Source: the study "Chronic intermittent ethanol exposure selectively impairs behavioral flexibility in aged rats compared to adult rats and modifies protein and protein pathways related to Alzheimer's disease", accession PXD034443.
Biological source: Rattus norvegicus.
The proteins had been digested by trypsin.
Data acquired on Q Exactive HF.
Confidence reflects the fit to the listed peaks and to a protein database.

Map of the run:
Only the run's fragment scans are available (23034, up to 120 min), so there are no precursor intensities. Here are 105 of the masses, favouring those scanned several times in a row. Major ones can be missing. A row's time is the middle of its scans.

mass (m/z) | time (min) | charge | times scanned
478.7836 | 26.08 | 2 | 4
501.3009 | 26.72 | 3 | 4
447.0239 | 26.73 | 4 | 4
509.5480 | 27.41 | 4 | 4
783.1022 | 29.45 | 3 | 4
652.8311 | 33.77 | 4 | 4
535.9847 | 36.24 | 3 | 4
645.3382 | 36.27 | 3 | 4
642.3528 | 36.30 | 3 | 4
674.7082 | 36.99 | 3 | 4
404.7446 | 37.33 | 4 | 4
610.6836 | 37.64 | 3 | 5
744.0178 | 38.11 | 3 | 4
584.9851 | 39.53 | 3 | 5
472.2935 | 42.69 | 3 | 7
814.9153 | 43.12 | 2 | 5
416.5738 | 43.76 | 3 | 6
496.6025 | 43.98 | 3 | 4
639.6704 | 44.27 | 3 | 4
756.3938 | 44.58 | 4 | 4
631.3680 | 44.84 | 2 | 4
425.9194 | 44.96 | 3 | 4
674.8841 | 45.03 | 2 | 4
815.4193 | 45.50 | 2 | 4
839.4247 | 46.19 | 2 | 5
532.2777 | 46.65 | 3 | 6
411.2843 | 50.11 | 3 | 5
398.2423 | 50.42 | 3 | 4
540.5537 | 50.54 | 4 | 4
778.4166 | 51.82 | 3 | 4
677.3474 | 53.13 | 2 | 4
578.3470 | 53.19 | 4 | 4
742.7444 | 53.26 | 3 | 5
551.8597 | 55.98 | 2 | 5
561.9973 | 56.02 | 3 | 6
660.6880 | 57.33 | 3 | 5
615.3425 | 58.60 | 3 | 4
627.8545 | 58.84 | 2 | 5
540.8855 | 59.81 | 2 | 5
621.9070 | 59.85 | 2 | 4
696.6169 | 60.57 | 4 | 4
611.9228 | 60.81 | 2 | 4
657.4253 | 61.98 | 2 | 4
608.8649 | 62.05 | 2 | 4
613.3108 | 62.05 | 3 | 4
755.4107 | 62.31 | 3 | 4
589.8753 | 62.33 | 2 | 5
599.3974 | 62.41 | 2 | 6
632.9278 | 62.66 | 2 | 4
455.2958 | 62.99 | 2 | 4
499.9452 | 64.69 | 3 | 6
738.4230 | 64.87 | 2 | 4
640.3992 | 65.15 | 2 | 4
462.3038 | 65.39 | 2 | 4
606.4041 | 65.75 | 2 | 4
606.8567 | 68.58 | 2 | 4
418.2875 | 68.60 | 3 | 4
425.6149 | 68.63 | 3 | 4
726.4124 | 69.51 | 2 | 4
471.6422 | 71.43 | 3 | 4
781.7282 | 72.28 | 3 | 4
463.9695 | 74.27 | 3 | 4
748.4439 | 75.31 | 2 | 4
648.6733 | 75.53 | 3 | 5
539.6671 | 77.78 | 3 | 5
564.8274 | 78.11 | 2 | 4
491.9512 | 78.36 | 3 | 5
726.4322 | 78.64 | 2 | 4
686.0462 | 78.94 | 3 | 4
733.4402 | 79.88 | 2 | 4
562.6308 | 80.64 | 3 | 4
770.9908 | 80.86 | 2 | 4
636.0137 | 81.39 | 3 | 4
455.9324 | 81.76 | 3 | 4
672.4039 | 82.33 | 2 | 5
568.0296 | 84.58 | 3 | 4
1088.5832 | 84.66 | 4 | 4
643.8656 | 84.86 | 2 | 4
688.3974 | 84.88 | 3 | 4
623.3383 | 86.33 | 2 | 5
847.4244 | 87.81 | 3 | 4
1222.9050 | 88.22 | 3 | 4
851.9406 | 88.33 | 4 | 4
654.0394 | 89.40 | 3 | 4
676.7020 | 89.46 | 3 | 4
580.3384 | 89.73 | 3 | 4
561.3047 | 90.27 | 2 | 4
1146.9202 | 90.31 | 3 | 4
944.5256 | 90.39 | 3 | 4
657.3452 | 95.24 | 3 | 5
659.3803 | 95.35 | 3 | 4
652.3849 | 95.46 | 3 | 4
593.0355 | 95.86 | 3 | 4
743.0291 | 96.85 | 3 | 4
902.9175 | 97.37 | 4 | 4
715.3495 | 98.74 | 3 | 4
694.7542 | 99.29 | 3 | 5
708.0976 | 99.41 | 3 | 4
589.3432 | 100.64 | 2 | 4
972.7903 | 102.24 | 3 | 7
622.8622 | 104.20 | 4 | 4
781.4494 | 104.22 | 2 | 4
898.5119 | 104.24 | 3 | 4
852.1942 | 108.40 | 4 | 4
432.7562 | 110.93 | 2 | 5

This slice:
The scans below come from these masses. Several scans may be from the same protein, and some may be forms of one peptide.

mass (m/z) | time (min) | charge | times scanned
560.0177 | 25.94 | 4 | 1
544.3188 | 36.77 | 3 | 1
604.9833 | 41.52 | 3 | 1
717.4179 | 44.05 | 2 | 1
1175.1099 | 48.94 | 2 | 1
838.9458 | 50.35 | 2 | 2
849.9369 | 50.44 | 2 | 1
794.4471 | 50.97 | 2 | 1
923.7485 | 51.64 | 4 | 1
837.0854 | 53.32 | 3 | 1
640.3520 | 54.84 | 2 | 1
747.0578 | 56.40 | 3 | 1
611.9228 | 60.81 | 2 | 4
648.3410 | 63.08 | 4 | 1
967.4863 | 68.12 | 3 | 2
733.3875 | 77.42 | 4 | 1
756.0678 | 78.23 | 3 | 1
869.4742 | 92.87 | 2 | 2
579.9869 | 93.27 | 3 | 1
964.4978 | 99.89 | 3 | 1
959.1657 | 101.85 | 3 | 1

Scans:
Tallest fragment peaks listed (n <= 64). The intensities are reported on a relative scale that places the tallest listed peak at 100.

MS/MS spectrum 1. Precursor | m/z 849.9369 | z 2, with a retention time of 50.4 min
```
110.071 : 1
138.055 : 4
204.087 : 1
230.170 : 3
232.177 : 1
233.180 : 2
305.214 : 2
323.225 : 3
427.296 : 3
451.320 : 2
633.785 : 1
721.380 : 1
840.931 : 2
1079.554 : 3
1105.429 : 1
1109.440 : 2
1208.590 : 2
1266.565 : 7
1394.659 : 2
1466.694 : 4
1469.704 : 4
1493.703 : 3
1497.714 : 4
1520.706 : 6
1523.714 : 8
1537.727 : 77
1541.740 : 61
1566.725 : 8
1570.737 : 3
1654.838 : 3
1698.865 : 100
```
Peak identities:
- cleaved tag, 305.214
- y1+, 451.320
- precursor-H2O++, 840.931
- y7+, 1208.590
- precursor+, 1698.865
Leading candidate: [+304.2071]-GEEMTLTC[+57.0215]K[+304.2071] with a sodium ion in place of a proton (+21.982 Da); the site is not settled
Confidence: 40%
Lower-ranked matches: n/a

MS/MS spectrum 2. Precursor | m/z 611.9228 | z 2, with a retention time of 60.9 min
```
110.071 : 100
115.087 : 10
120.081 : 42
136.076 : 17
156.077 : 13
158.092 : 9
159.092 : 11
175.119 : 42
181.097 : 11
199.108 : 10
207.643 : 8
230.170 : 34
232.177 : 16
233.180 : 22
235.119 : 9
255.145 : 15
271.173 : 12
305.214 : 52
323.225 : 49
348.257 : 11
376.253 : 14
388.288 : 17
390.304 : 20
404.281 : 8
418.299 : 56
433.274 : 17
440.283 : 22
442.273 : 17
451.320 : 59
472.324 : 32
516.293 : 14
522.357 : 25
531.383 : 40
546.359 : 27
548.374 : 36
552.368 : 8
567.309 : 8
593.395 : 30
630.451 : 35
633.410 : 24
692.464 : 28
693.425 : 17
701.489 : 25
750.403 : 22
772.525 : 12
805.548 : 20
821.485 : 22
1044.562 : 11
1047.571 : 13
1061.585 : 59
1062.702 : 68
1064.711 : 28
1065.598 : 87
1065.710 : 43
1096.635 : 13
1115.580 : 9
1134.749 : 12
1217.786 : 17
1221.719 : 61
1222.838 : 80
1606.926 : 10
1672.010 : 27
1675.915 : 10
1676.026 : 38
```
Peak identities: no assignments
Leading candidate: no reliable match

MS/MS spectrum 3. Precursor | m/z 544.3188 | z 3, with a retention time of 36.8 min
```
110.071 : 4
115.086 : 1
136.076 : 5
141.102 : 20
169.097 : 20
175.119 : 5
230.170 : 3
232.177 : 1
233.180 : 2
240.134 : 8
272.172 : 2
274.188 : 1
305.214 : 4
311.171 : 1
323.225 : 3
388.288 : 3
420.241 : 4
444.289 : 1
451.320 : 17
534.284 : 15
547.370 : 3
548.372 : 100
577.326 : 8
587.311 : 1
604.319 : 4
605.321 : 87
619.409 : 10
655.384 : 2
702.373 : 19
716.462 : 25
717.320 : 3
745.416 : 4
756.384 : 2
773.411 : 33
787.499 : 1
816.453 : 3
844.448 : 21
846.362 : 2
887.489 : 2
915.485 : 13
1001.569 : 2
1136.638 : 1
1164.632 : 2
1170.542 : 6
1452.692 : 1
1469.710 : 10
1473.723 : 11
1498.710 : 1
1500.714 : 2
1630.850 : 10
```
Peak identities:
- int AP-CO, 141.102
- int AP, 169.097
- int APA, 240.134
- cleaved tag, 305.214
- int APAA, 311.171
- b1+, 420.241
- y1+, 451.320
- b2+, 534.284
- y2+, 548.372
- a3+, 577.326
- b3-H2O+, 587.311
- b3+, 605.321
- y3+, 619.409
- b4+, 702.373
- y4+, 716.462
- a5+, 745.416
- b5-NH3+, 756.384
- b5+, 773.411
- y5+, 787.499
- a6+, 816.453
- b6+, 844.448
- a7+, 887.489
- b7+, 915.485
Leading candidate: [+304.2071]-DNAPAAAPAPK[+304.2071]
Confidence: 99%
Lower-ranked matches: n/a

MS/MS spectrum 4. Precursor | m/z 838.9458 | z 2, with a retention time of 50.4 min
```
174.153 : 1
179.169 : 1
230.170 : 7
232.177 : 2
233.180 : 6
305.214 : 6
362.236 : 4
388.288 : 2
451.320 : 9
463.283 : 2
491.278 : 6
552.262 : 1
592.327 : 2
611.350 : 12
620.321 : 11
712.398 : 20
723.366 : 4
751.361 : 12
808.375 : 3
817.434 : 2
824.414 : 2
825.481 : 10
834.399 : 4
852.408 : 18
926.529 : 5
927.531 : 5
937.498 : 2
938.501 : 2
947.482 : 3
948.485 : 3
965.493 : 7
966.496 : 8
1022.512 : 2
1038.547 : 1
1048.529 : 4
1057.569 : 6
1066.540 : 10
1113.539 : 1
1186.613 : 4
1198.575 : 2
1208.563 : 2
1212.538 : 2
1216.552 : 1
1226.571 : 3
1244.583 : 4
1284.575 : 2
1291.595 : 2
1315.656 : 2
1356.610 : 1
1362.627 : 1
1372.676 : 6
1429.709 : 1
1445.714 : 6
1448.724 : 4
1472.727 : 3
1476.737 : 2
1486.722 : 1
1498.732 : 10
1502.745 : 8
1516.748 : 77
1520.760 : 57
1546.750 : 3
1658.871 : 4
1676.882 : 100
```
Peak identities:
- cleaved tag, 305.214
- b1+, 362.236
- y1+, 451.320
- a2+, 463.283
- b2+, 491.278
- a3+, 592.327
- y2+, 611.350
- b3+, 620.321
- y3+, 712.398
- a4+, 723.366
- b4+, 751.361
- a5+, 824.414
- y4+, 825.481
- b5-H2O+, 834.399
- b5+, 852.408
- y5+, 926.529
- y5+ isotope, 927.531
- a6+, 937.498
- a6+ isotope, 938.501
- b6-H2O+, 947.482
- b6-H2O+ isotope, 948.485
- b6+, 965.493
- b6+ isotope, 966.496
- a7+, 1038.547
- b7-H2O+, 1048.529
- y6+, 1057.569
- b7+, 1066.540
- y7+, 1186.613
- a8+, 1198.575
- b8-H2O+, 1208.563
- b8+, 1226.571
- y8+, 1315.656
- precursor+, 1676.882
Leading candidate: [+304.2071]-GEEMTLTC[+57.0215]K[+304.2071]
Confidence: 99%
Lower-ranked matches: n/a

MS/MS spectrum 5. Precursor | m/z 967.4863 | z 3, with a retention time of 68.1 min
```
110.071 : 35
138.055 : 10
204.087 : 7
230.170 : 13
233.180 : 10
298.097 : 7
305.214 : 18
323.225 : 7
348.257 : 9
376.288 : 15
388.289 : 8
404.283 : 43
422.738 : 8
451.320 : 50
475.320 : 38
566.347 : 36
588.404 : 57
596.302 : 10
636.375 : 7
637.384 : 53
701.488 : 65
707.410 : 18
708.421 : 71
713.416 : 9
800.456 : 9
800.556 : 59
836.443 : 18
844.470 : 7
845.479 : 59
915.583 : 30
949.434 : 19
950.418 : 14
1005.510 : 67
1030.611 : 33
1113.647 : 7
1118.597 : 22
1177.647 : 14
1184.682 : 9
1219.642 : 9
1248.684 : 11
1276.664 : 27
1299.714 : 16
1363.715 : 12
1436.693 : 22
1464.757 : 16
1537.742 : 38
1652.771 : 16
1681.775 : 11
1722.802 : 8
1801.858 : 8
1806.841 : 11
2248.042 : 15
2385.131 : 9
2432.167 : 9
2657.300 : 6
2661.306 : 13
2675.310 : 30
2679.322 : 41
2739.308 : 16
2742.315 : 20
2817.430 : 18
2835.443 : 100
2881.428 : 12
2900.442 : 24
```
Peak identities:
- imm H, 110.071
- int C[+57.0215]H, 298.097
- cleaved tag, 305.214
- a1+, 376.288
- b1+, 404.283
- y1+, 451.320
- b2+, 475.320
- y2+, 566.347
- b3+, 588.404
- y3+, 637.384
- b4+, 701.488
- y4+, 708.421
- b5+, 800.556
- y5+, 845.479
- b6+, 915.583
- y6+, 1005.510
- b7+, 1030.611
- b8-CH4SO+, 1113.647
- y7+, 1118.597
- b8+, 1177.647
- b9-CH4SO+, 1184.682
- y8+, 1219.642
- b9+, 1248.684
- y9+, 1276.664
- b10-CH4SO+, 1299.714
- b10+, 1363.715
- y10+, 1436.693
- b11+, 1464.757
- y11+, 1537.742
- y12+, 1652.771
- y14-CH4SO+, 1806.841
- precursor+, 2900.442
Leading candidate: [+304.2071]-VAILVDDM[+15.9949]ADTC[+57.0215]GTIC[+57.0215]HAADK[+304.2071]
Confidence: 99%
Lower-ranked matches: n/a
Apparently also in the isolation window: [+304.2071]-MTVAHM[+15.9949]WFDNQIHEADTTEDQSGTSFDK[+304.2071], 4+, precursor 967.20. Ions: b3+ 636.375, b4+ 707.410, y3+ 713.416, b5+ 844.470, b11+ 1681.775

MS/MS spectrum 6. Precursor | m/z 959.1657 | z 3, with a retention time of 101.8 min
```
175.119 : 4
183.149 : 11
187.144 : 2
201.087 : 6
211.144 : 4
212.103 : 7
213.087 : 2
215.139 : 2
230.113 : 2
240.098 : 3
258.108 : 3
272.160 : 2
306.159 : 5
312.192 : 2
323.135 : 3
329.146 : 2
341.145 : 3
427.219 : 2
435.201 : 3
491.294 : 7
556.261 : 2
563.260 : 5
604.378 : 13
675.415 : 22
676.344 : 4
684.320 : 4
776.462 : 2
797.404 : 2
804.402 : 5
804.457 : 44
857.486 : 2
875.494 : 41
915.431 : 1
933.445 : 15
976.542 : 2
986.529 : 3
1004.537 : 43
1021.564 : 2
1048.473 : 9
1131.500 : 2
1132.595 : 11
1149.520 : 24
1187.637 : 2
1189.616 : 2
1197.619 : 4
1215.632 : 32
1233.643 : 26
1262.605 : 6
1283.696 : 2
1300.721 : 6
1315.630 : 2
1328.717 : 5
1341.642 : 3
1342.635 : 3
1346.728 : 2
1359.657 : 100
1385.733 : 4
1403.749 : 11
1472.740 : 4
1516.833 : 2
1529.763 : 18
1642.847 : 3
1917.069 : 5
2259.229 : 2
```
Peak identities:
- y1+, 175.119
- int LP-CO, 183.149
- int TL-CO, 187.144
- int AE, 201.087
- int LP, 211.144
- int QT-H2O, 212.103
- int TL, 215.139
- int QT, 230.113
- int EQ-H2O, 240.098
- int EQ, 258.108
- int TLG, 272.160
- y2+, 306.159
- int PIT, 312.192
- int AEQ, 329.146
- int PITD, 427.219
- y3+, 435.201
- b1+, 491.294
- int PITDE, 556.261
- y4+, 563.260
- b2+, 604.378
- b3+, 675.415
- y5+, 676.344
- int PITDEQ, 684.320
- a4+, 776.462
- y6+, 804.402
- b4+, 804.457
- b5-H2O+, 857.486
- b5+, 875.494
- y7-H2O+, 915.431
- y7+, 933.445
- a6+, 976.542
- b6-H2O+, 986.529
- b6+, 1004.537
- y8+, 1048.473
- y9-H2O+, 1131.500
- b7+, 1132.595
- y9+, 1149.520
- b8-H2O+, 1215.632
- b8+, 1233.643
- y10+, 1262.605
- b9-H2O+, 1328.717
- y11-H2O+, 1341.642
- y11-NH3+, 1342.635
- b9+, 1346.728
- y11+, 1359.657
- b10-H2O+, 1385.733
- b10+, 1403.749
- y12+, 1472.740
- b11+, 1516.833
- y13+, 1529.763
- y14+, 1642.847
Leading candidate: [+304.2071]-WLAEAEQTLGLPITDEQIQEMR
Confidence: 99%
Lower-ranked matches: n/a

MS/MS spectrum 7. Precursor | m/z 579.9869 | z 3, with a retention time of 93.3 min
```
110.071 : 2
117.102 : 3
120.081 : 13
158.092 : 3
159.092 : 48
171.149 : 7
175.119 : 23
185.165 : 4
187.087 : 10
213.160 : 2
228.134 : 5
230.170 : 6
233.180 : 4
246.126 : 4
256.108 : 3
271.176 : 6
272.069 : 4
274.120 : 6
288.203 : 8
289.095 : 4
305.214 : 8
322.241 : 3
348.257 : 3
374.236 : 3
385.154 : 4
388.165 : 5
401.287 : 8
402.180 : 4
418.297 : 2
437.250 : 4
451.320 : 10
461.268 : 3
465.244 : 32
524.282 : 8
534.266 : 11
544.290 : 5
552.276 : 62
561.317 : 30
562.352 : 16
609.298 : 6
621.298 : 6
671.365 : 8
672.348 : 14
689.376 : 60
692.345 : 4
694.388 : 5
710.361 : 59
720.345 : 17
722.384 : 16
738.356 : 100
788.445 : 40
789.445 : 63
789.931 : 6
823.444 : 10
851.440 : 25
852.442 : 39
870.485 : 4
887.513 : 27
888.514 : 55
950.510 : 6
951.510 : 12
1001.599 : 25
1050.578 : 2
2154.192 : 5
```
Peak identities:
- y1-NH3+, 158.092
- imm W, 159.092
- y1+, 175.119
- int LV-CO, 185.165
- int LV, 213.160
- int VQ, 228.134
- int SW-H2O, 256.108
- y2-NH3+, 271.176
- int SW, 274.120
- y2+, 288.203
- int QC[+57.0215], 289.095
- cleaved tag, 305.214
- int VQC[+57.0215], 388.165
- y3+, 401.287
- int QC[+57.0215]L, 402.180
- a1+, 437.250
- b1+, 465.244
- a2+, 524.282
- b2-H2O+, 534.266
- y4-NH3+, 544.290
- b2+, 552.276
- y4+, 561.317
- y5-NH3+, 672.348
- y5+, 689.376
- a3+, 710.361
- b3-H2O+, 720.345
- b3+, 738.356
- y6+, 788.445
- a4+, 823.444
- b4+, 851.440
- y7-NH3+, 870.485
- y7+, 887.513
- b5+, 950.510
Leading candidate: [+304.2071]-C[+57.0215]SWLVVQC[+57.0215]LLR
Confidence: 99%
Lower-ranked matches: n/a

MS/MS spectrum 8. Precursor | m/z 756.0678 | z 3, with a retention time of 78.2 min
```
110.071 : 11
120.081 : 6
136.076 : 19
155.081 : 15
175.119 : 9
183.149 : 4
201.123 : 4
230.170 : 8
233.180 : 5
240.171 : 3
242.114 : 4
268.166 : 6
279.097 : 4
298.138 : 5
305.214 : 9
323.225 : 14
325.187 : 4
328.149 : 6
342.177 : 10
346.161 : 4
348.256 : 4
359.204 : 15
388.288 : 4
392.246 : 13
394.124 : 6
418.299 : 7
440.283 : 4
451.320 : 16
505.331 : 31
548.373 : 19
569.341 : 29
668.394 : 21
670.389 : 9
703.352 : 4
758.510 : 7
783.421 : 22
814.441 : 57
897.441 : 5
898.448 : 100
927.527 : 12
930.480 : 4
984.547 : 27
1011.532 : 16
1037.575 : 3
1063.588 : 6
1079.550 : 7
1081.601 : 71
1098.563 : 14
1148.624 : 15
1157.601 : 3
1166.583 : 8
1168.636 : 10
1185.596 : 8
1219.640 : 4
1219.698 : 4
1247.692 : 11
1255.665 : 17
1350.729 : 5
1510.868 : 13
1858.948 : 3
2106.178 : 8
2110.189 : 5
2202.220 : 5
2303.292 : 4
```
Peak identities:
- imm Y, 136.076
- int PG, 155.081
- y1+, 175.119
- int IS, 201.123
- int SPG, 242.114
- int PGL, 268.166
- int YD, 279.097
- cleaved tag, 305.214
- int PGLG, 325.187
- y3-NH3+, 342.177
- y3+, 359.204
- b1+, 392.246
- int YDD, 394.124
- b2+, 505.331
- y5+, 569.341
- b3+, 668.394
- y6+, 670.389
- b4+, 783.421
- y8+, 814.441
- b5+, 898.448
- y9+, 927.527
- y10+, 984.547
- b6+, 1011.532
- y11-H2O+, 1063.588
- y11+, 1081.601
- b7+, 1098.563
- a8+, 1157.601
- y12+, 1168.636
- b8+, 1185.596
- y13+, 1255.665
- y14-H2O+, 1350.729
Leading candidate: [+304.2071]-SIYDDISSPGLGSTPLPSR
Confidence: 99%
Lower-ranked matches: n/a

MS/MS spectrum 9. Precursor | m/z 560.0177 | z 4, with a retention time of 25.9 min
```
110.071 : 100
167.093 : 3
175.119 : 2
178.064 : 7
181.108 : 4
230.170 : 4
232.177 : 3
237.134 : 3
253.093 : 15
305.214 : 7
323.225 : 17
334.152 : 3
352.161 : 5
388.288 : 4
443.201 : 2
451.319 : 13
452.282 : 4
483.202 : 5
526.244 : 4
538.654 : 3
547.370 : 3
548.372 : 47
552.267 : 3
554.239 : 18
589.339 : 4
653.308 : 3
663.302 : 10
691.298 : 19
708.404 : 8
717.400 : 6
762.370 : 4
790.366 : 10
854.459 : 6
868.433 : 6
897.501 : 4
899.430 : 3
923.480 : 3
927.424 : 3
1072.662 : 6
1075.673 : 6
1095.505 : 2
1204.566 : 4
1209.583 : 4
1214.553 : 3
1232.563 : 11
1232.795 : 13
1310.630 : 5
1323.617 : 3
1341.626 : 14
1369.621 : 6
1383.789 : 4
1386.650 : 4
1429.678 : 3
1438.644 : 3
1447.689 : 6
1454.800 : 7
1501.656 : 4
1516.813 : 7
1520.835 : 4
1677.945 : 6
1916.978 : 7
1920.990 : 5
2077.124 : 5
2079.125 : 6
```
Peak identities:
- imm H, 110.071
- int HV, 237.134
- b2+, 253.093
- cleaved tag, 305.214
- b3-H2O+, 334.152
- b3+, 352.161
- int HTFG, 443.201
- y1+, 451.319
- b4+, 483.202
- a5+, 526.244
- y2+, 548.372
- b5+, 554.239
- a6+, 663.302
- b6+, 691.298
- y3+, 708.404
- a7+, 762.370
- b7+, 790.366
- y4+, 868.433
- a8+, 899.430
- b8+, 927.424
- a11+, 1204.566
- y7+, 1209.583
- b11-H2O+, 1214.553
- b11+, 1232.563
- y8+, 1310.630
- a12+, 1341.626
- b12+, 1369.621
- y9-H2O+, 1429.678
- y9+, 1447.689
Leading candidate: HDVMAHVHTFGHC[+57.0215]C[+57.0215]PK[+304.2071]
Confidence: 99%
Lower-ranked matches: n/a

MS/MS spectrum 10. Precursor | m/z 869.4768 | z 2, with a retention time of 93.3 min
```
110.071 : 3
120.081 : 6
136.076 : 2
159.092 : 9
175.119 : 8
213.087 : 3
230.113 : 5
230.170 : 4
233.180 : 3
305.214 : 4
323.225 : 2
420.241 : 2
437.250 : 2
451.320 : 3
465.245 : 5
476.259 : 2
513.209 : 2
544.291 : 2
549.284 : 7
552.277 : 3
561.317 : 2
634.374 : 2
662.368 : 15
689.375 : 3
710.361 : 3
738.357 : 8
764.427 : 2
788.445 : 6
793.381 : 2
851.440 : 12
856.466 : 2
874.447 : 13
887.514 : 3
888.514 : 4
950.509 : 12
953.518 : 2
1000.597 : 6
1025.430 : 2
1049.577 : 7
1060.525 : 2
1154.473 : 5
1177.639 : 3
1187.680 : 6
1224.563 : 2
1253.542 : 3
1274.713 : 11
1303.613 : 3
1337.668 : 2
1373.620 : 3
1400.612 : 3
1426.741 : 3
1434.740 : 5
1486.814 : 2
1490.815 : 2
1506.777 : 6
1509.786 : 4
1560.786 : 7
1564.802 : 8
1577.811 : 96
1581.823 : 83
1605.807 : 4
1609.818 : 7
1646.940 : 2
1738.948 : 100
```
Same neutral mass as scan 7, at another charge and at about the same time. Recurring here: scan 7's b3+, b4+, b5+, y1+, y4+, y5+, y6+ and y7+.
Peak identities:
- imm W, 159.092
- y1+, 175.119
- cleaved tag, 305.214
- a1+, 437.250
- b1+, 465.245
- y4-NH3+, 544.291
- b2+, 552.277
- y4+, 561.317
- y5+, 689.375
- a3+, 710.361
- b3+, 738.357
- y6+, 788.445
- b4+, 851.440
- y7+, 887.514
- b5+, 950.509
- y8+, 1000.597
- b6+, 1049.577
- b7+, 1177.639
- b8+, 1337.668
Leading candidate: [+304.2071]-C[+57.0215]SWLVVQC[+57.0215]LLR
Confidence: 99%
Lower-ranked matches: n/a

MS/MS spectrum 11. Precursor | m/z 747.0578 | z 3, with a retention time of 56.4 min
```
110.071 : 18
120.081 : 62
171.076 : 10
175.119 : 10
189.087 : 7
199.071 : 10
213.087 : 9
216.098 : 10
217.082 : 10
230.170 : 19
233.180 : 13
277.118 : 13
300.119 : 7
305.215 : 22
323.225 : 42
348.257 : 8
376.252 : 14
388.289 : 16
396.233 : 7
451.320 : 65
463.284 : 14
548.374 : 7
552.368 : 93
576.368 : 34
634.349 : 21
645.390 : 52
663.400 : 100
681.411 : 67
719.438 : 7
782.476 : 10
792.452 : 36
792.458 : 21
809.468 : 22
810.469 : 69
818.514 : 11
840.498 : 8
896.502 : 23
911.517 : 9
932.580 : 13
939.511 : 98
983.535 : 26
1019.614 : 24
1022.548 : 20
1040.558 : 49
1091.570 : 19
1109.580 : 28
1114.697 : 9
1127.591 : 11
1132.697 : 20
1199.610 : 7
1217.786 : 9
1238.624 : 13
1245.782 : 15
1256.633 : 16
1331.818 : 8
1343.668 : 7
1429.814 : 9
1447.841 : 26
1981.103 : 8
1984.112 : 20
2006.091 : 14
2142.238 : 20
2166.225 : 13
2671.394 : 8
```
Peak identities:
- imm F, 120.081
- int TS-H2O, 171.076
- int TS, 189.087
- int SE-H2O, 199.071
- int SQ, 216.098
- int SE, 217.082
- int FE, 277.118
- cleaved tag, 305.215
- a1+, 348.257
- b1+, 376.252
- y4-H2O++, 396.233
- y1+, 451.320
- b2+, 463.284
- a3+, 548.374
- y2+, 552.368
- b3+, 576.368
- b4-H2O+, 645.390
- b4+, 663.400
- y3+, 681.411
- a5+, 782.476
- b5-H2O+, 792.458
- y4+, 809.468
- b5+, 810.469
- y5+, 896.502
- a6+, 911.517
- b6+, 939.511
- y6+, 983.535
- b7-H2O+, 1022.548
- b7+, 1040.558
- b8-H2O+, 1109.580
- b8+, 1127.591
- y8+, 1199.610
- b9-H2O+, 1238.624
- b9+, 1256.633
- b10+, 1343.668
Leading candidate: [+304.2071]-ASLSFETSESSQETK[+304.2071]
Confidence: 99%
Lower-ranked matches: n/a

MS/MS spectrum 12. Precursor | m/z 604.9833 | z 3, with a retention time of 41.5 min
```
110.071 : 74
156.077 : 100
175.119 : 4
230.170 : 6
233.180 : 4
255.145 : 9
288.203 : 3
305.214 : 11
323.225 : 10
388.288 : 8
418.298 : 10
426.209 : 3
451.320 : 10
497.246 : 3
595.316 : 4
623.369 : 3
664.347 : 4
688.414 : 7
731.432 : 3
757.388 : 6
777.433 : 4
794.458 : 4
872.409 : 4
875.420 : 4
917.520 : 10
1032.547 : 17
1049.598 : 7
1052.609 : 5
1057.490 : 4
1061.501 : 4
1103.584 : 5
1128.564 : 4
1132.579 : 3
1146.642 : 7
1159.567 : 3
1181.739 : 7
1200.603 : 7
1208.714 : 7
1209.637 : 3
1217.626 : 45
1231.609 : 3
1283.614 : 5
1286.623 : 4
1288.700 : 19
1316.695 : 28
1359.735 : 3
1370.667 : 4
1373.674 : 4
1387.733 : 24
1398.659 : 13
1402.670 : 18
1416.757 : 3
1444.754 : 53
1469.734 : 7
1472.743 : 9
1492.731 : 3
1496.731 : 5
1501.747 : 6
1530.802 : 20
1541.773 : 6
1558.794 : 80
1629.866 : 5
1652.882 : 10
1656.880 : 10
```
Peak identities:
- imm H, 110.071
- y1+, 156.077
- y2+, 255.145
- cleaved tag, 305.214
- b1+, 418.298
- y4+, 426.209
- y5+, 497.246
- b3-NH3+, 688.414
- b5+, 917.520
- b6+, 1032.547
- b7+, 1103.584
- b8-NH3+, 1200.603
- b8+, 1217.626
- a9+, 1288.700
- b9+, 1316.695
- a10+, 1359.735
- b10+, 1387.733
- a11+, 1416.757
- b11+, 1444.754
- a12+, 1530.802
- b12-NH3+, 1541.773
- b12+, 1558.794
Leading candidate: [+304.2071]-IMRPDDANVAGNVH
Confidence: 99%
Lower-ranked matches: n/a

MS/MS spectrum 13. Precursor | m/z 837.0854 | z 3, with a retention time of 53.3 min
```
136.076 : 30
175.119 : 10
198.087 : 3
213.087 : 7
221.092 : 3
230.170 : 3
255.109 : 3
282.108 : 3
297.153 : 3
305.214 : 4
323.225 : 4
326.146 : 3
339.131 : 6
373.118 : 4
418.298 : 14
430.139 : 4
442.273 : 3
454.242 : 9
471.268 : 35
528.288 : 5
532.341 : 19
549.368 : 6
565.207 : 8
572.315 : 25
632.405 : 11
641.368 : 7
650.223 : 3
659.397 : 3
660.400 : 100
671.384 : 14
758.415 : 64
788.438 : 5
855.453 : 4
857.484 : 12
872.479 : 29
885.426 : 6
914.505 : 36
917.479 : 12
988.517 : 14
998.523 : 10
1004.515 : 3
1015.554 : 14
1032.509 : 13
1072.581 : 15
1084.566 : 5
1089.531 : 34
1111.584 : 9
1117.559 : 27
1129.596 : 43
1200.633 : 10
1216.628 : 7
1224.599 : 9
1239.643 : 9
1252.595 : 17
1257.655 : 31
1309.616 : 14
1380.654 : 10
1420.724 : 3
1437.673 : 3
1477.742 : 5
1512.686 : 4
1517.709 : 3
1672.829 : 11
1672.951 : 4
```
Peak identities:
- imm Y, 136.076
- y1+, 175.119
- int PD, 213.087
- int GY, 221.092
- int PAQ, 297.153
- cleaved tag, 305.214
- int PDC[+57.0215], 373.118
- b1+, 418.298
- int PDC[+57.0215]G, 430.139
- y4-NH3+, 454.242
- y4+, 471.268
- b2+, 532.341
- y5+, 572.315
- a3+, 632.405
- int PDC[+57.0215]GYG, 650.223
- b3+, 660.400
- y6+, 671.384
- y7+, 758.415
- b5-NH3+, 855.453
- y8+, 857.484
- b5+, 872.479
- y9+, 914.505
- y10-NH3+, 998.523
- a6+, 1004.515
- y10+, 1015.554
- b6+, 1032.509
- y11+, 1072.581
- b7+, 1089.531
- y12-H2O+, 1111.584
- y12+, 1129.596
- y13+, 1200.633
- a8+, 1224.599
- y14-H2O+, 1239.643
- b8+, 1252.595
- y14+, 1257.655
- b9+, 1309.616
- b10+, 1380.654
- y15+, 1420.724
- b11+, 1437.673
- y16+, 1477.742
Leading candidate: [+304.2071]-LNQPDC[+57.0215]GYGAGGTGVSVTPAQR
Confidence: 99%
Lower-ranked matches: n/a

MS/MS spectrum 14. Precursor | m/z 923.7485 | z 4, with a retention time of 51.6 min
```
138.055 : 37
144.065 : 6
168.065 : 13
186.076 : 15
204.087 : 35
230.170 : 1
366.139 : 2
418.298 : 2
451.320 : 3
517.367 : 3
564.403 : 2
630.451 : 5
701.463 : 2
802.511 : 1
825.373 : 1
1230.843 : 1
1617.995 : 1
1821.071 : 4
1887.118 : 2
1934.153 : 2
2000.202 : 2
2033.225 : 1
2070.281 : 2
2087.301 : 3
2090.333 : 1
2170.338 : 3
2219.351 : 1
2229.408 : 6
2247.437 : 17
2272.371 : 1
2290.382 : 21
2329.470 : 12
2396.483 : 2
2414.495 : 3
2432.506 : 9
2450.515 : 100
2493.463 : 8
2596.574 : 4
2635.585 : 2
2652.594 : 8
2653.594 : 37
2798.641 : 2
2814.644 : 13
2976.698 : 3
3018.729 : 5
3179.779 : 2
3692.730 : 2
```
Peak identities:
- HexNAc fragment, 138.055
- HexNAc fragment, 144.065
- HexNAc-2H2O, 168.065
- HexNAc-H2O, 186.076
- HexNAc, 204.087
- HexHexNAc, 366.139
- b1+, 418.298
- y1+, 451.320
- b2+, 517.367
- y2+, 564.403
- b3+, 630.451
- y3+, 701.463
- y4+, 802.511
- b6+, 1230.843
- y9+, 1617.995
- Y0+, 2247.437
- Y1+, 2450.515
- Y1+Fuc+, 2596.574
- Y2+, 2653.594
Leading candidate: [+304.2071]-LVLPAK[+304.2071]N[+1444.5339]TTHLK[+304.2071]
Confidence: 90%
Lower-ranked matches: n/a

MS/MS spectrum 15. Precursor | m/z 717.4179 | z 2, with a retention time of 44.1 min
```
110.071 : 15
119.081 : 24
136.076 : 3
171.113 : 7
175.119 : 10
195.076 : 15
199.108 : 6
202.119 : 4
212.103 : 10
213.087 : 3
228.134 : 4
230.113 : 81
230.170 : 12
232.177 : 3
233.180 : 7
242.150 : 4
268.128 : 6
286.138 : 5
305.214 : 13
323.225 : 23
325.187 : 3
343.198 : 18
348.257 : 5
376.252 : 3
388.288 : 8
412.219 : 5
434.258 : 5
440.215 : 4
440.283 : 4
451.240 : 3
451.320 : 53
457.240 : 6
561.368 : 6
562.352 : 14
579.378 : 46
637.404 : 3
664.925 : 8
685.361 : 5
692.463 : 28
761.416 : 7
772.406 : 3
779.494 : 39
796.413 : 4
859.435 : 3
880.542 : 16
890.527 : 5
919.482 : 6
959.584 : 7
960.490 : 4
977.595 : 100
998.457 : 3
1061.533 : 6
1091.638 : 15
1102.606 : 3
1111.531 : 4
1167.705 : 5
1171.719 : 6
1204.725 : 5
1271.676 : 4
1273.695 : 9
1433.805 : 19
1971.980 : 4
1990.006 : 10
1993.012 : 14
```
Peak identities:
- int PT-CO, 171.113
- int PT, 199.108
- a2+, 202.119
- b2-H2O+, 212.103
- b2-NH3+, 213.087
- int LN, 228.134
- b2+, 230.113
- int QL, 242.150
- int PTS-H2O, 268.128
- int PTS, 286.138
- cleaved tag, 305.214
- b3-H2O+, 325.187
- b3+, 343.198
- b4-NH3+, 440.215
- y1+, 451.320
- b4+, 457.240
- y2-H2O+, 561.368
- y2-NH3+, 562.352
- y2+, 579.378
- y3+, 692.463
- y4+, 779.494
- y5+, 880.542
- y6-H2O+, 959.584
- y6+, 977.595
- y7+, 1091.638
- y8+, 1204.725
Leading candidate: TQLNPTSLQK[+304.2071]
Confidence: 99%
Lower-ranked matches: n/a

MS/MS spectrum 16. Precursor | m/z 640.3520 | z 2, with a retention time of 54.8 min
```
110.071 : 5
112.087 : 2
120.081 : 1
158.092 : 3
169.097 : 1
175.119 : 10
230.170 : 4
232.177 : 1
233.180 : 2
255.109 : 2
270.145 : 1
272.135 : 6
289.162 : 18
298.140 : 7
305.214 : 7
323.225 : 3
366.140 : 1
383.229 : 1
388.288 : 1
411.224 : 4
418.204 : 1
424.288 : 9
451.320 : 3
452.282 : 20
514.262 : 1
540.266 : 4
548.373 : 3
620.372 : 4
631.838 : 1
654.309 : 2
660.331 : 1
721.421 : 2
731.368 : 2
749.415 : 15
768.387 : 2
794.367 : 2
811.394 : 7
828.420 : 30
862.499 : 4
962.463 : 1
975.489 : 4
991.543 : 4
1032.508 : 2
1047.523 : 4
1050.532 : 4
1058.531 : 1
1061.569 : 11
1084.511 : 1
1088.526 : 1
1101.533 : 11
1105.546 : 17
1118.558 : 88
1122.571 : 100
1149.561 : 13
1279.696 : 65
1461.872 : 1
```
Peak identities:
- imm R-NH3, 112.087
- imm F, 120.081
- y1-NH3+, 158.092
- y1+, 175.119
- y2-NH3+, 272.135
- y2+, 289.162
- int PAE, 298.140
- cleaved tag, 305.214
- int PAEL, 411.224
- y3+, 418.204
- a1+, 424.288
- b1+, 452.282
- y4-NH3+, 514.262
- int PAELE, 540.266
- b3+, 620.372
- precursor-NH3++, 631.838
- int PAELEN, 654.309
- y5+, 660.331
- a4+, 721.421
- y6+, 731.368
- b4+, 749.415
- y7-NH3+, 811.394
- y7+, 828.420
- b5+, 862.499
- b6+, 991.543
- precursor+, 1279.696
Leading candidate: [+304.2071]-FPAELENR
Confidence: 99%
Lower-ranked matches: n/a

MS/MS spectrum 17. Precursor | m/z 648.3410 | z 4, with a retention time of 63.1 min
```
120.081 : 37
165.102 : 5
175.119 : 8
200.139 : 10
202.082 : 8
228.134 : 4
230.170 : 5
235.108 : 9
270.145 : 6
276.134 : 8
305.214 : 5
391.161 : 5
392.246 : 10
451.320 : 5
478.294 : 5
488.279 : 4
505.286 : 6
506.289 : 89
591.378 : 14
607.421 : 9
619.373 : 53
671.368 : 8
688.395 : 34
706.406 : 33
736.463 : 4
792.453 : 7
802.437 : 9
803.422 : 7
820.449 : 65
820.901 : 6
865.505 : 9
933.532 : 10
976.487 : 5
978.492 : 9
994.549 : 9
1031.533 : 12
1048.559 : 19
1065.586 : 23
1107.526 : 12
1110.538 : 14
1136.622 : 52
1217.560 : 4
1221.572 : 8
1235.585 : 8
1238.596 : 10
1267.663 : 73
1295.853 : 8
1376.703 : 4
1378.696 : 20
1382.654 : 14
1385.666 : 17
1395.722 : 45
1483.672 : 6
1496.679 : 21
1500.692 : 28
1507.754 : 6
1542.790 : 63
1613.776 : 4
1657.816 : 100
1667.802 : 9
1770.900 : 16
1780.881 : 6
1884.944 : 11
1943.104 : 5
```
Peak identities:
- imm F, 120.081
- y1+, 175.119
- int NL-CO, 200.139
- int SN, 202.082
- int NL, 228.134
- int FQ, 276.134
- cleaved tag, 305.214
- int DFQ, 391.161
- b1+, 392.246
- a2+, 478.294
- b2-H2O+, 488.279
- b2+, 506.289
- a3+, 591.378
- y2+, 607.421
- b3+, 619.373
- b4-H2O+, 688.395
- b4+, 706.406
- y3+, 736.463
- a5+, 792.453
- b5-H2O+, 802.437
- b5-NH3+, 803.422
- b5+, 820.449
- y11-NH3++, 820.901
- y4+, 865.505
- b6+, 933.532
- y5+, 994.549
- b7-NH3+, 1031.533
- b7+, 1048.559
- y6+, 1065.586
- y7+, 1136.622
- y8+, 1267.663
- y9-NH3+, 1378.696
- y9+, 1395.722
- b11-H2O+, 1507.754
- y10+, 1542.790
- y11+, 1657.816
- y12+, 1770.900
- y13+, 1884.944
Leading candidate: [+304.2071]-SNLSNIDFQMAAEEEK[+304.2071]R
Confidence: 99%
Lower-ranked matches: n/a

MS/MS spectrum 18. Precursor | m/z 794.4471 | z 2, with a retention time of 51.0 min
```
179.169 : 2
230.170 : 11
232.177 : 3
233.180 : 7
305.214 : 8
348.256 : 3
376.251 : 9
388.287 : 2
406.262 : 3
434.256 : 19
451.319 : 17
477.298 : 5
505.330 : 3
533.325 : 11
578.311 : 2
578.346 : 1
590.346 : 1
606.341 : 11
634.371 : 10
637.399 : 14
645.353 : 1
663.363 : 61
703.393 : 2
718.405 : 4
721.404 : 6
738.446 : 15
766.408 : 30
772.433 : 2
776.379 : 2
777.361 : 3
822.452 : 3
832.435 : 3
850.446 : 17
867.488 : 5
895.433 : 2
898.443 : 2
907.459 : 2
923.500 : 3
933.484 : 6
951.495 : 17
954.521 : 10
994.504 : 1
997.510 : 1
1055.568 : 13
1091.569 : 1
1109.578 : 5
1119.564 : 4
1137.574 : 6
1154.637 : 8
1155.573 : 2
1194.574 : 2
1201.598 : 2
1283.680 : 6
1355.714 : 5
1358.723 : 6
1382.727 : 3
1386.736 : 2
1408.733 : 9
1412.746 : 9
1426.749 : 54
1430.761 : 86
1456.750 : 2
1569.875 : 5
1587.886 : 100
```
Peak identities:
- cleaved tag, 305.214
- a1+, 406.262
- b1+, 434.256
- y1+, 451.319
- a2+, 505.330
- b2+, 533.325
- b3+, 634.371
- y2+, 637.399
- b4-H2O+, 703.393
- b4+, 721.404
- y3+, 738.446
- a5+, 822.452
- b5-H2O+, 832.435
- b5+, 850.446
- y4+, 867.488
- a6+, 923.500
- b6-H2O+, 933.484
- b6+, 951.495
- y5+, 954.521
- y6+, 1055.568
- a7+, 1109.578
- b7-H2O+, 1119.564
- b7+, 1137.574
- y7+, 1154.637
- precursor+, 1587.886
Leading candidate: [+304.2071]-EVTSETWK[+304.2071]
Confidence: 99%
Lower-ranked matches: n/a

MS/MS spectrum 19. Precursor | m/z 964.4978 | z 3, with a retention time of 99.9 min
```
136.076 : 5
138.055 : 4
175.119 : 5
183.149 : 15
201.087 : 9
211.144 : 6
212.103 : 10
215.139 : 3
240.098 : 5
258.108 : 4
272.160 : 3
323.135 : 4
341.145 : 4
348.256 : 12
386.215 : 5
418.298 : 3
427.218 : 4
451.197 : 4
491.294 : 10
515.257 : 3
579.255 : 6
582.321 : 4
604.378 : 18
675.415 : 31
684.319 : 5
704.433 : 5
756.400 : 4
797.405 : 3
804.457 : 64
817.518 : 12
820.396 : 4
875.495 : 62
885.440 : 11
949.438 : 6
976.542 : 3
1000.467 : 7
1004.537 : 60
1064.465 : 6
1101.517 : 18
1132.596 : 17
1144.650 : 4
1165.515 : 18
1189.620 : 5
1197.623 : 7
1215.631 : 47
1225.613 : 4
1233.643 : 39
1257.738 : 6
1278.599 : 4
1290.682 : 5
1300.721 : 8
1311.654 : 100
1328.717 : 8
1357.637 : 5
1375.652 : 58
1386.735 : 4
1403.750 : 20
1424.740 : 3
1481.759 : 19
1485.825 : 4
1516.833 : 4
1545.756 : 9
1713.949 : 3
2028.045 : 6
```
Relative to scan 6, this peptide measures about 16.00 Da heavier. The peaks in common include scan 6's b4+, b5+, b6+, b7+, b8+, b10+, b11+ and y1+. Moved by the same mass: that scan's y3+ to 451.197, y4+ to 579.255, y6+ to 820.396, y7+ to 949.438, y8+ to 1064.465.
Peak identities:
- y1+, 175.119
- int LP-CO, 183.149
- int AE, 201.087
- int LP, 211.144
- int TL, 215.139
- int EQ-H2O, 240.098
- int EQ, 258.108
- int TLG, 272.160
- int PITD, 427.218
- y3+, 451.197
- b1+, 491.294
- y4-CH4SO+, 515.257
- y4+, 579.255
- b2+, 604.378
- b3+, 675.415
- int PITDEQ, 684.319
- y6-CH4SO+, 756.400
- b4+, 804.457
- y6+, 820.396
- b5+, 875.495
- y7-CH4SO+, 885.440
- y7+, 949.438
- a6+, 976.542
- y8-CH4SO+, 1000.467
- b6+, 1004.537
- y8+, 1064.465
- y9-CH4SO+, 1101.517
- b7+, 1132.596
- y9+, 1165.515
- b8-H2O+, 1215.631
- b8+, 1233.643
- y10+, 1278.599
- y11-CH4SO+, 1311.654
- b9-H2O+, 1328.717
- y11-H2O+, 1357.637
- y11+, 1375.652
- b10+, 1403.750
- y12-CH4SO+, 1424.740
- y13-CH4SO+, 1481.759
- b11+, 1516.833
- y13+, 1545.756
Leading candidate: [+304.2071]-WLAEAEQTLGLPITDEQIQEM[+15.9949]R
Confidence: 99%
Lower-ranked matches: n/a

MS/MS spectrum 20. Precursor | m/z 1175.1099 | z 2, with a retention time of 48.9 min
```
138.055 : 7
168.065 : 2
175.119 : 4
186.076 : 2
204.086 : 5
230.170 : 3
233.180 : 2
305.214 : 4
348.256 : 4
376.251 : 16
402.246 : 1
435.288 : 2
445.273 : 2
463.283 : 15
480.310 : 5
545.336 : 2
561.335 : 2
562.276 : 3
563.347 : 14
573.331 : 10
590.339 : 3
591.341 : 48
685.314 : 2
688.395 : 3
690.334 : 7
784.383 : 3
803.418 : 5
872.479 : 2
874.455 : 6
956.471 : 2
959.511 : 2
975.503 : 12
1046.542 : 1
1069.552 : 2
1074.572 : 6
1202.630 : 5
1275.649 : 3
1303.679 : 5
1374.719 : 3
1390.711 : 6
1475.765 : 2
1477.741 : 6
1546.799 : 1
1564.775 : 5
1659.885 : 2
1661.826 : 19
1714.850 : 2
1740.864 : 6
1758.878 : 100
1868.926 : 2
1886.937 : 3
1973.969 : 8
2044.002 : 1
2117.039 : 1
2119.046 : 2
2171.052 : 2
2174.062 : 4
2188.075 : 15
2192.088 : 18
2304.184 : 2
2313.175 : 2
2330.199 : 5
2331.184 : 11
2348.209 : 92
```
Peak identities:
- y1+, 175.119
- cleaved tag, 305.214
- a1+, 348.256
- b1+, 376.251
- y3+, 402.246
- a2+, 435.288
- b2-H2O+, 445.273
- b2+, 463.283
- y4+, 562.276
- a3+, 563.347
- b3-H2O+, 573.331
- b3+, 591.341
- b4+, 688.395
- y5+, 690.334
- y6+, 803.418
- b6+, 872.479
- y7+, 874.455
- b7+, 959.511
- y8+, 975.503
- b8+, 1046.542
- y9+, 1074.572
- y10+, 1202.630
- b10+, 1275.649
- y11+, 1303.679
- b11+, 1374.719
- y12+, 1390.711
- b12+, 1475.765
- y13+, 1477.741
- b13+, 1546.799
- y14+, 1564.775
- b14+, 1659.885
- y15+, 1661.826
- y16-H2O+, 1740.864
- y16+, 1758.878
- y17-H2O+, 1868.926
- y17+, 1886.937
- y18+, 1973.969
- b17-H2O+, 2044.002
Leading candidate: [+304.2071]-ASQPPSSSTQVTAIQC[+57.0215]NIR
Confidence: 99%
Lower-ranked matches: n/a

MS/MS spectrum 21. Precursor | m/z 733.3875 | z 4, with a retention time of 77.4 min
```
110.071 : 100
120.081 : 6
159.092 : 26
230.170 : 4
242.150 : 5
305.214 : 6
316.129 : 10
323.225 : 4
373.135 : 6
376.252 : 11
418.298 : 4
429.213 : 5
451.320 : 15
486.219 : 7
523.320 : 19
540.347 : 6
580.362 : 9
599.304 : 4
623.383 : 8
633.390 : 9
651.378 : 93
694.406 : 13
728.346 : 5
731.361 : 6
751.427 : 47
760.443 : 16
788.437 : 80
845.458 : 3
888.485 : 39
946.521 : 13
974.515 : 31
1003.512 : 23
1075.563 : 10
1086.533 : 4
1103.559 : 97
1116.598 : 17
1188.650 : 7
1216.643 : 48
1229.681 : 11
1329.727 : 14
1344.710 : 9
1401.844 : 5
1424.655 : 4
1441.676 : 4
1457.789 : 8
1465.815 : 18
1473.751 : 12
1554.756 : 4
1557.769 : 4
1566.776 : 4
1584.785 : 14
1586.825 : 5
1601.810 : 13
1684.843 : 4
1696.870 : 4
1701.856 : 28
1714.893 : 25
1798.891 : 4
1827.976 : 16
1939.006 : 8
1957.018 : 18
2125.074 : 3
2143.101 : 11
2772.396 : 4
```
Peak identities:
- imm H, 110.071
- imm F, 120.081
- imm W, 159.092
- int IQ, 242.150
- cleaved tag, 305.214
- int WE, 316.129
- int QED, 373.135
- b1+, 376.252
- int WEI, 429.213
- y1+, 451.320
- int IQED, 486.219
- b2+, 523.320
- y2+, 580.362
- a3+, 623.383
- b3+, 651.378
- y3+, 694.406
- y4+, 751.427
- a4+, 760.443
- b4+, 788.437
- y5+, 888.485
- a5+, 946.521
- b5+, 974.515
- y6+, 1003.512
- a6+, 1075.563
- b6-NH3+, 1086.533
- b6+, 1103.559
- y7+, 1116.598
- a7+, 1188.650
- b7+, 1216.643
- y8+, 1229.681
- b8+, 1329.727
- y9+, 1344.710
- b9+, 1457.789
- y10+, 1473.751
- y11-NH3+, 1584.785
- b10+, 1586.825
- y11+, 1601.810
- b11-NH3+, 1684.843
- y12-H2O+, 1696.870
- b11+, 1701.856
- y12+, 1714.893
- y13+, 1827.976
- y14-H2O+, 1939.006
- y14+, 1957.018
- y15-H2O+, 2125.074
- y15+, 2143.101
Leading candidate: [+304.2071]-AFQHWEIIQEDILDHGNEK[+304.2071]
Confidence: 99%
Lower-ranked matches: n/a

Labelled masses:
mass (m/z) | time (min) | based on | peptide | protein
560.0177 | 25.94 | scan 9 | HDVMAHVHTFGHC[+57.0215]C[+57.0215]PK[+304.2071] | Adsl
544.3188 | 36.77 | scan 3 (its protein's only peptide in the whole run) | [+304.2071]-DNAPAAAPAPK[+304.2071] | Gfer (rests on one peptide)
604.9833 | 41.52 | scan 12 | [+304.2071]-IMRPDDANVAGNVH | Acot7
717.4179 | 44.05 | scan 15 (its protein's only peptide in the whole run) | TQLNPTSLQK[+304.2071] | Mark1 (or a close relative) (rests on one peptide)
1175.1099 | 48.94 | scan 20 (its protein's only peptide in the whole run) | [+304.2071]-ASQPPSSSTQVTAIQC[+57.0215]NIR | Pecr (rests on one peptide)
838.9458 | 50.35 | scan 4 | [+304.2071]-GEEMTLTC[+57.0215]K[+304.2071] | Ncam2
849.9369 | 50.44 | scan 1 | [+304.2071]-GEEMTLTC[+57.0215]K[+304.2071] with a sodium ion in place of a proton (+21.982 Da); the site is not settled (only a guess) | Ncam2, if the peptide is right
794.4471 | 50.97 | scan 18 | [+304.2071]-EVTSETWK[+304.2071] | Ncam2
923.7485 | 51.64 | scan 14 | [+304.2071]-LVLPAK[+304.2071]N[+1444.5339]TTHLK[+304.2071] | Ncam2
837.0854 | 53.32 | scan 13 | [+304.2071]-LNQPDC[+57.0215]GYGAGGTGVSVTPAQR | Nlrx1
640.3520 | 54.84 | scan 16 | [+304.2071]-FPAELENR | Golga7
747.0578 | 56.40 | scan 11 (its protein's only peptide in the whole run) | [+304.2071]-ASLSFETSESSQETK[+304.2071] | Ip6k1 (rests on one peptide)
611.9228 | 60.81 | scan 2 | not assigned | -
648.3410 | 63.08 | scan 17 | [+304.2071]-SNLSNIDFQMAAEEEK[+304.2071]R | Adsl
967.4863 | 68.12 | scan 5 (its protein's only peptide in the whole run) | [+304.2071]-VAILVDDM[+15.9949]ADTC[+57.0215]GTIC[+57.0215]HAADK[+304.2071] | Prps1 (or a close relative) (rests on one peptide)
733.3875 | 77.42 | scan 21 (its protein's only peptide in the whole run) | [+304.2071]-AFQHWEIIQEDILDHGNEK[+304.2071] | Nts (rests on one peptide)
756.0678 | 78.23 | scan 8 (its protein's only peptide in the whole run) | [+304.2071]-SIYDDISSPGLGSTPLPSR | Nup35 (rests on one peptide)
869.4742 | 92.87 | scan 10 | [+304.2071]-C[+57.0215]SWLVVQC[+57.0215]LLR | Fdps
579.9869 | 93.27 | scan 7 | [+304.2071]-C[+57.0215]SWLVVQC[+57.0215]LLR | Fdps
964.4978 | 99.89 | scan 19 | [+304.2071]-WLAEAEQTLGLPITDEQIQEM[+15.9949]R | Adsl
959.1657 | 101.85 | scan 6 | [+304.2071]-WLAEAEQTLGLPITDEQIQEMR | Adsl

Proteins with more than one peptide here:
- Scans 4, 14 and 18: 3 peptides of Neural cell adhesion molecule 2 (Ncam2, A0ABK0LEM6). These scans cover residues 225-233, 439-450 and 536-543 of its 837 residues. Scan 1 may belong here too.
- Scans 6, 9, 17 and 19: 3 peptides of Adenylosuccinate lyase (Adsl, A6HSY1). These scans cover residues 45-83 and 86-101 of its 484 residues.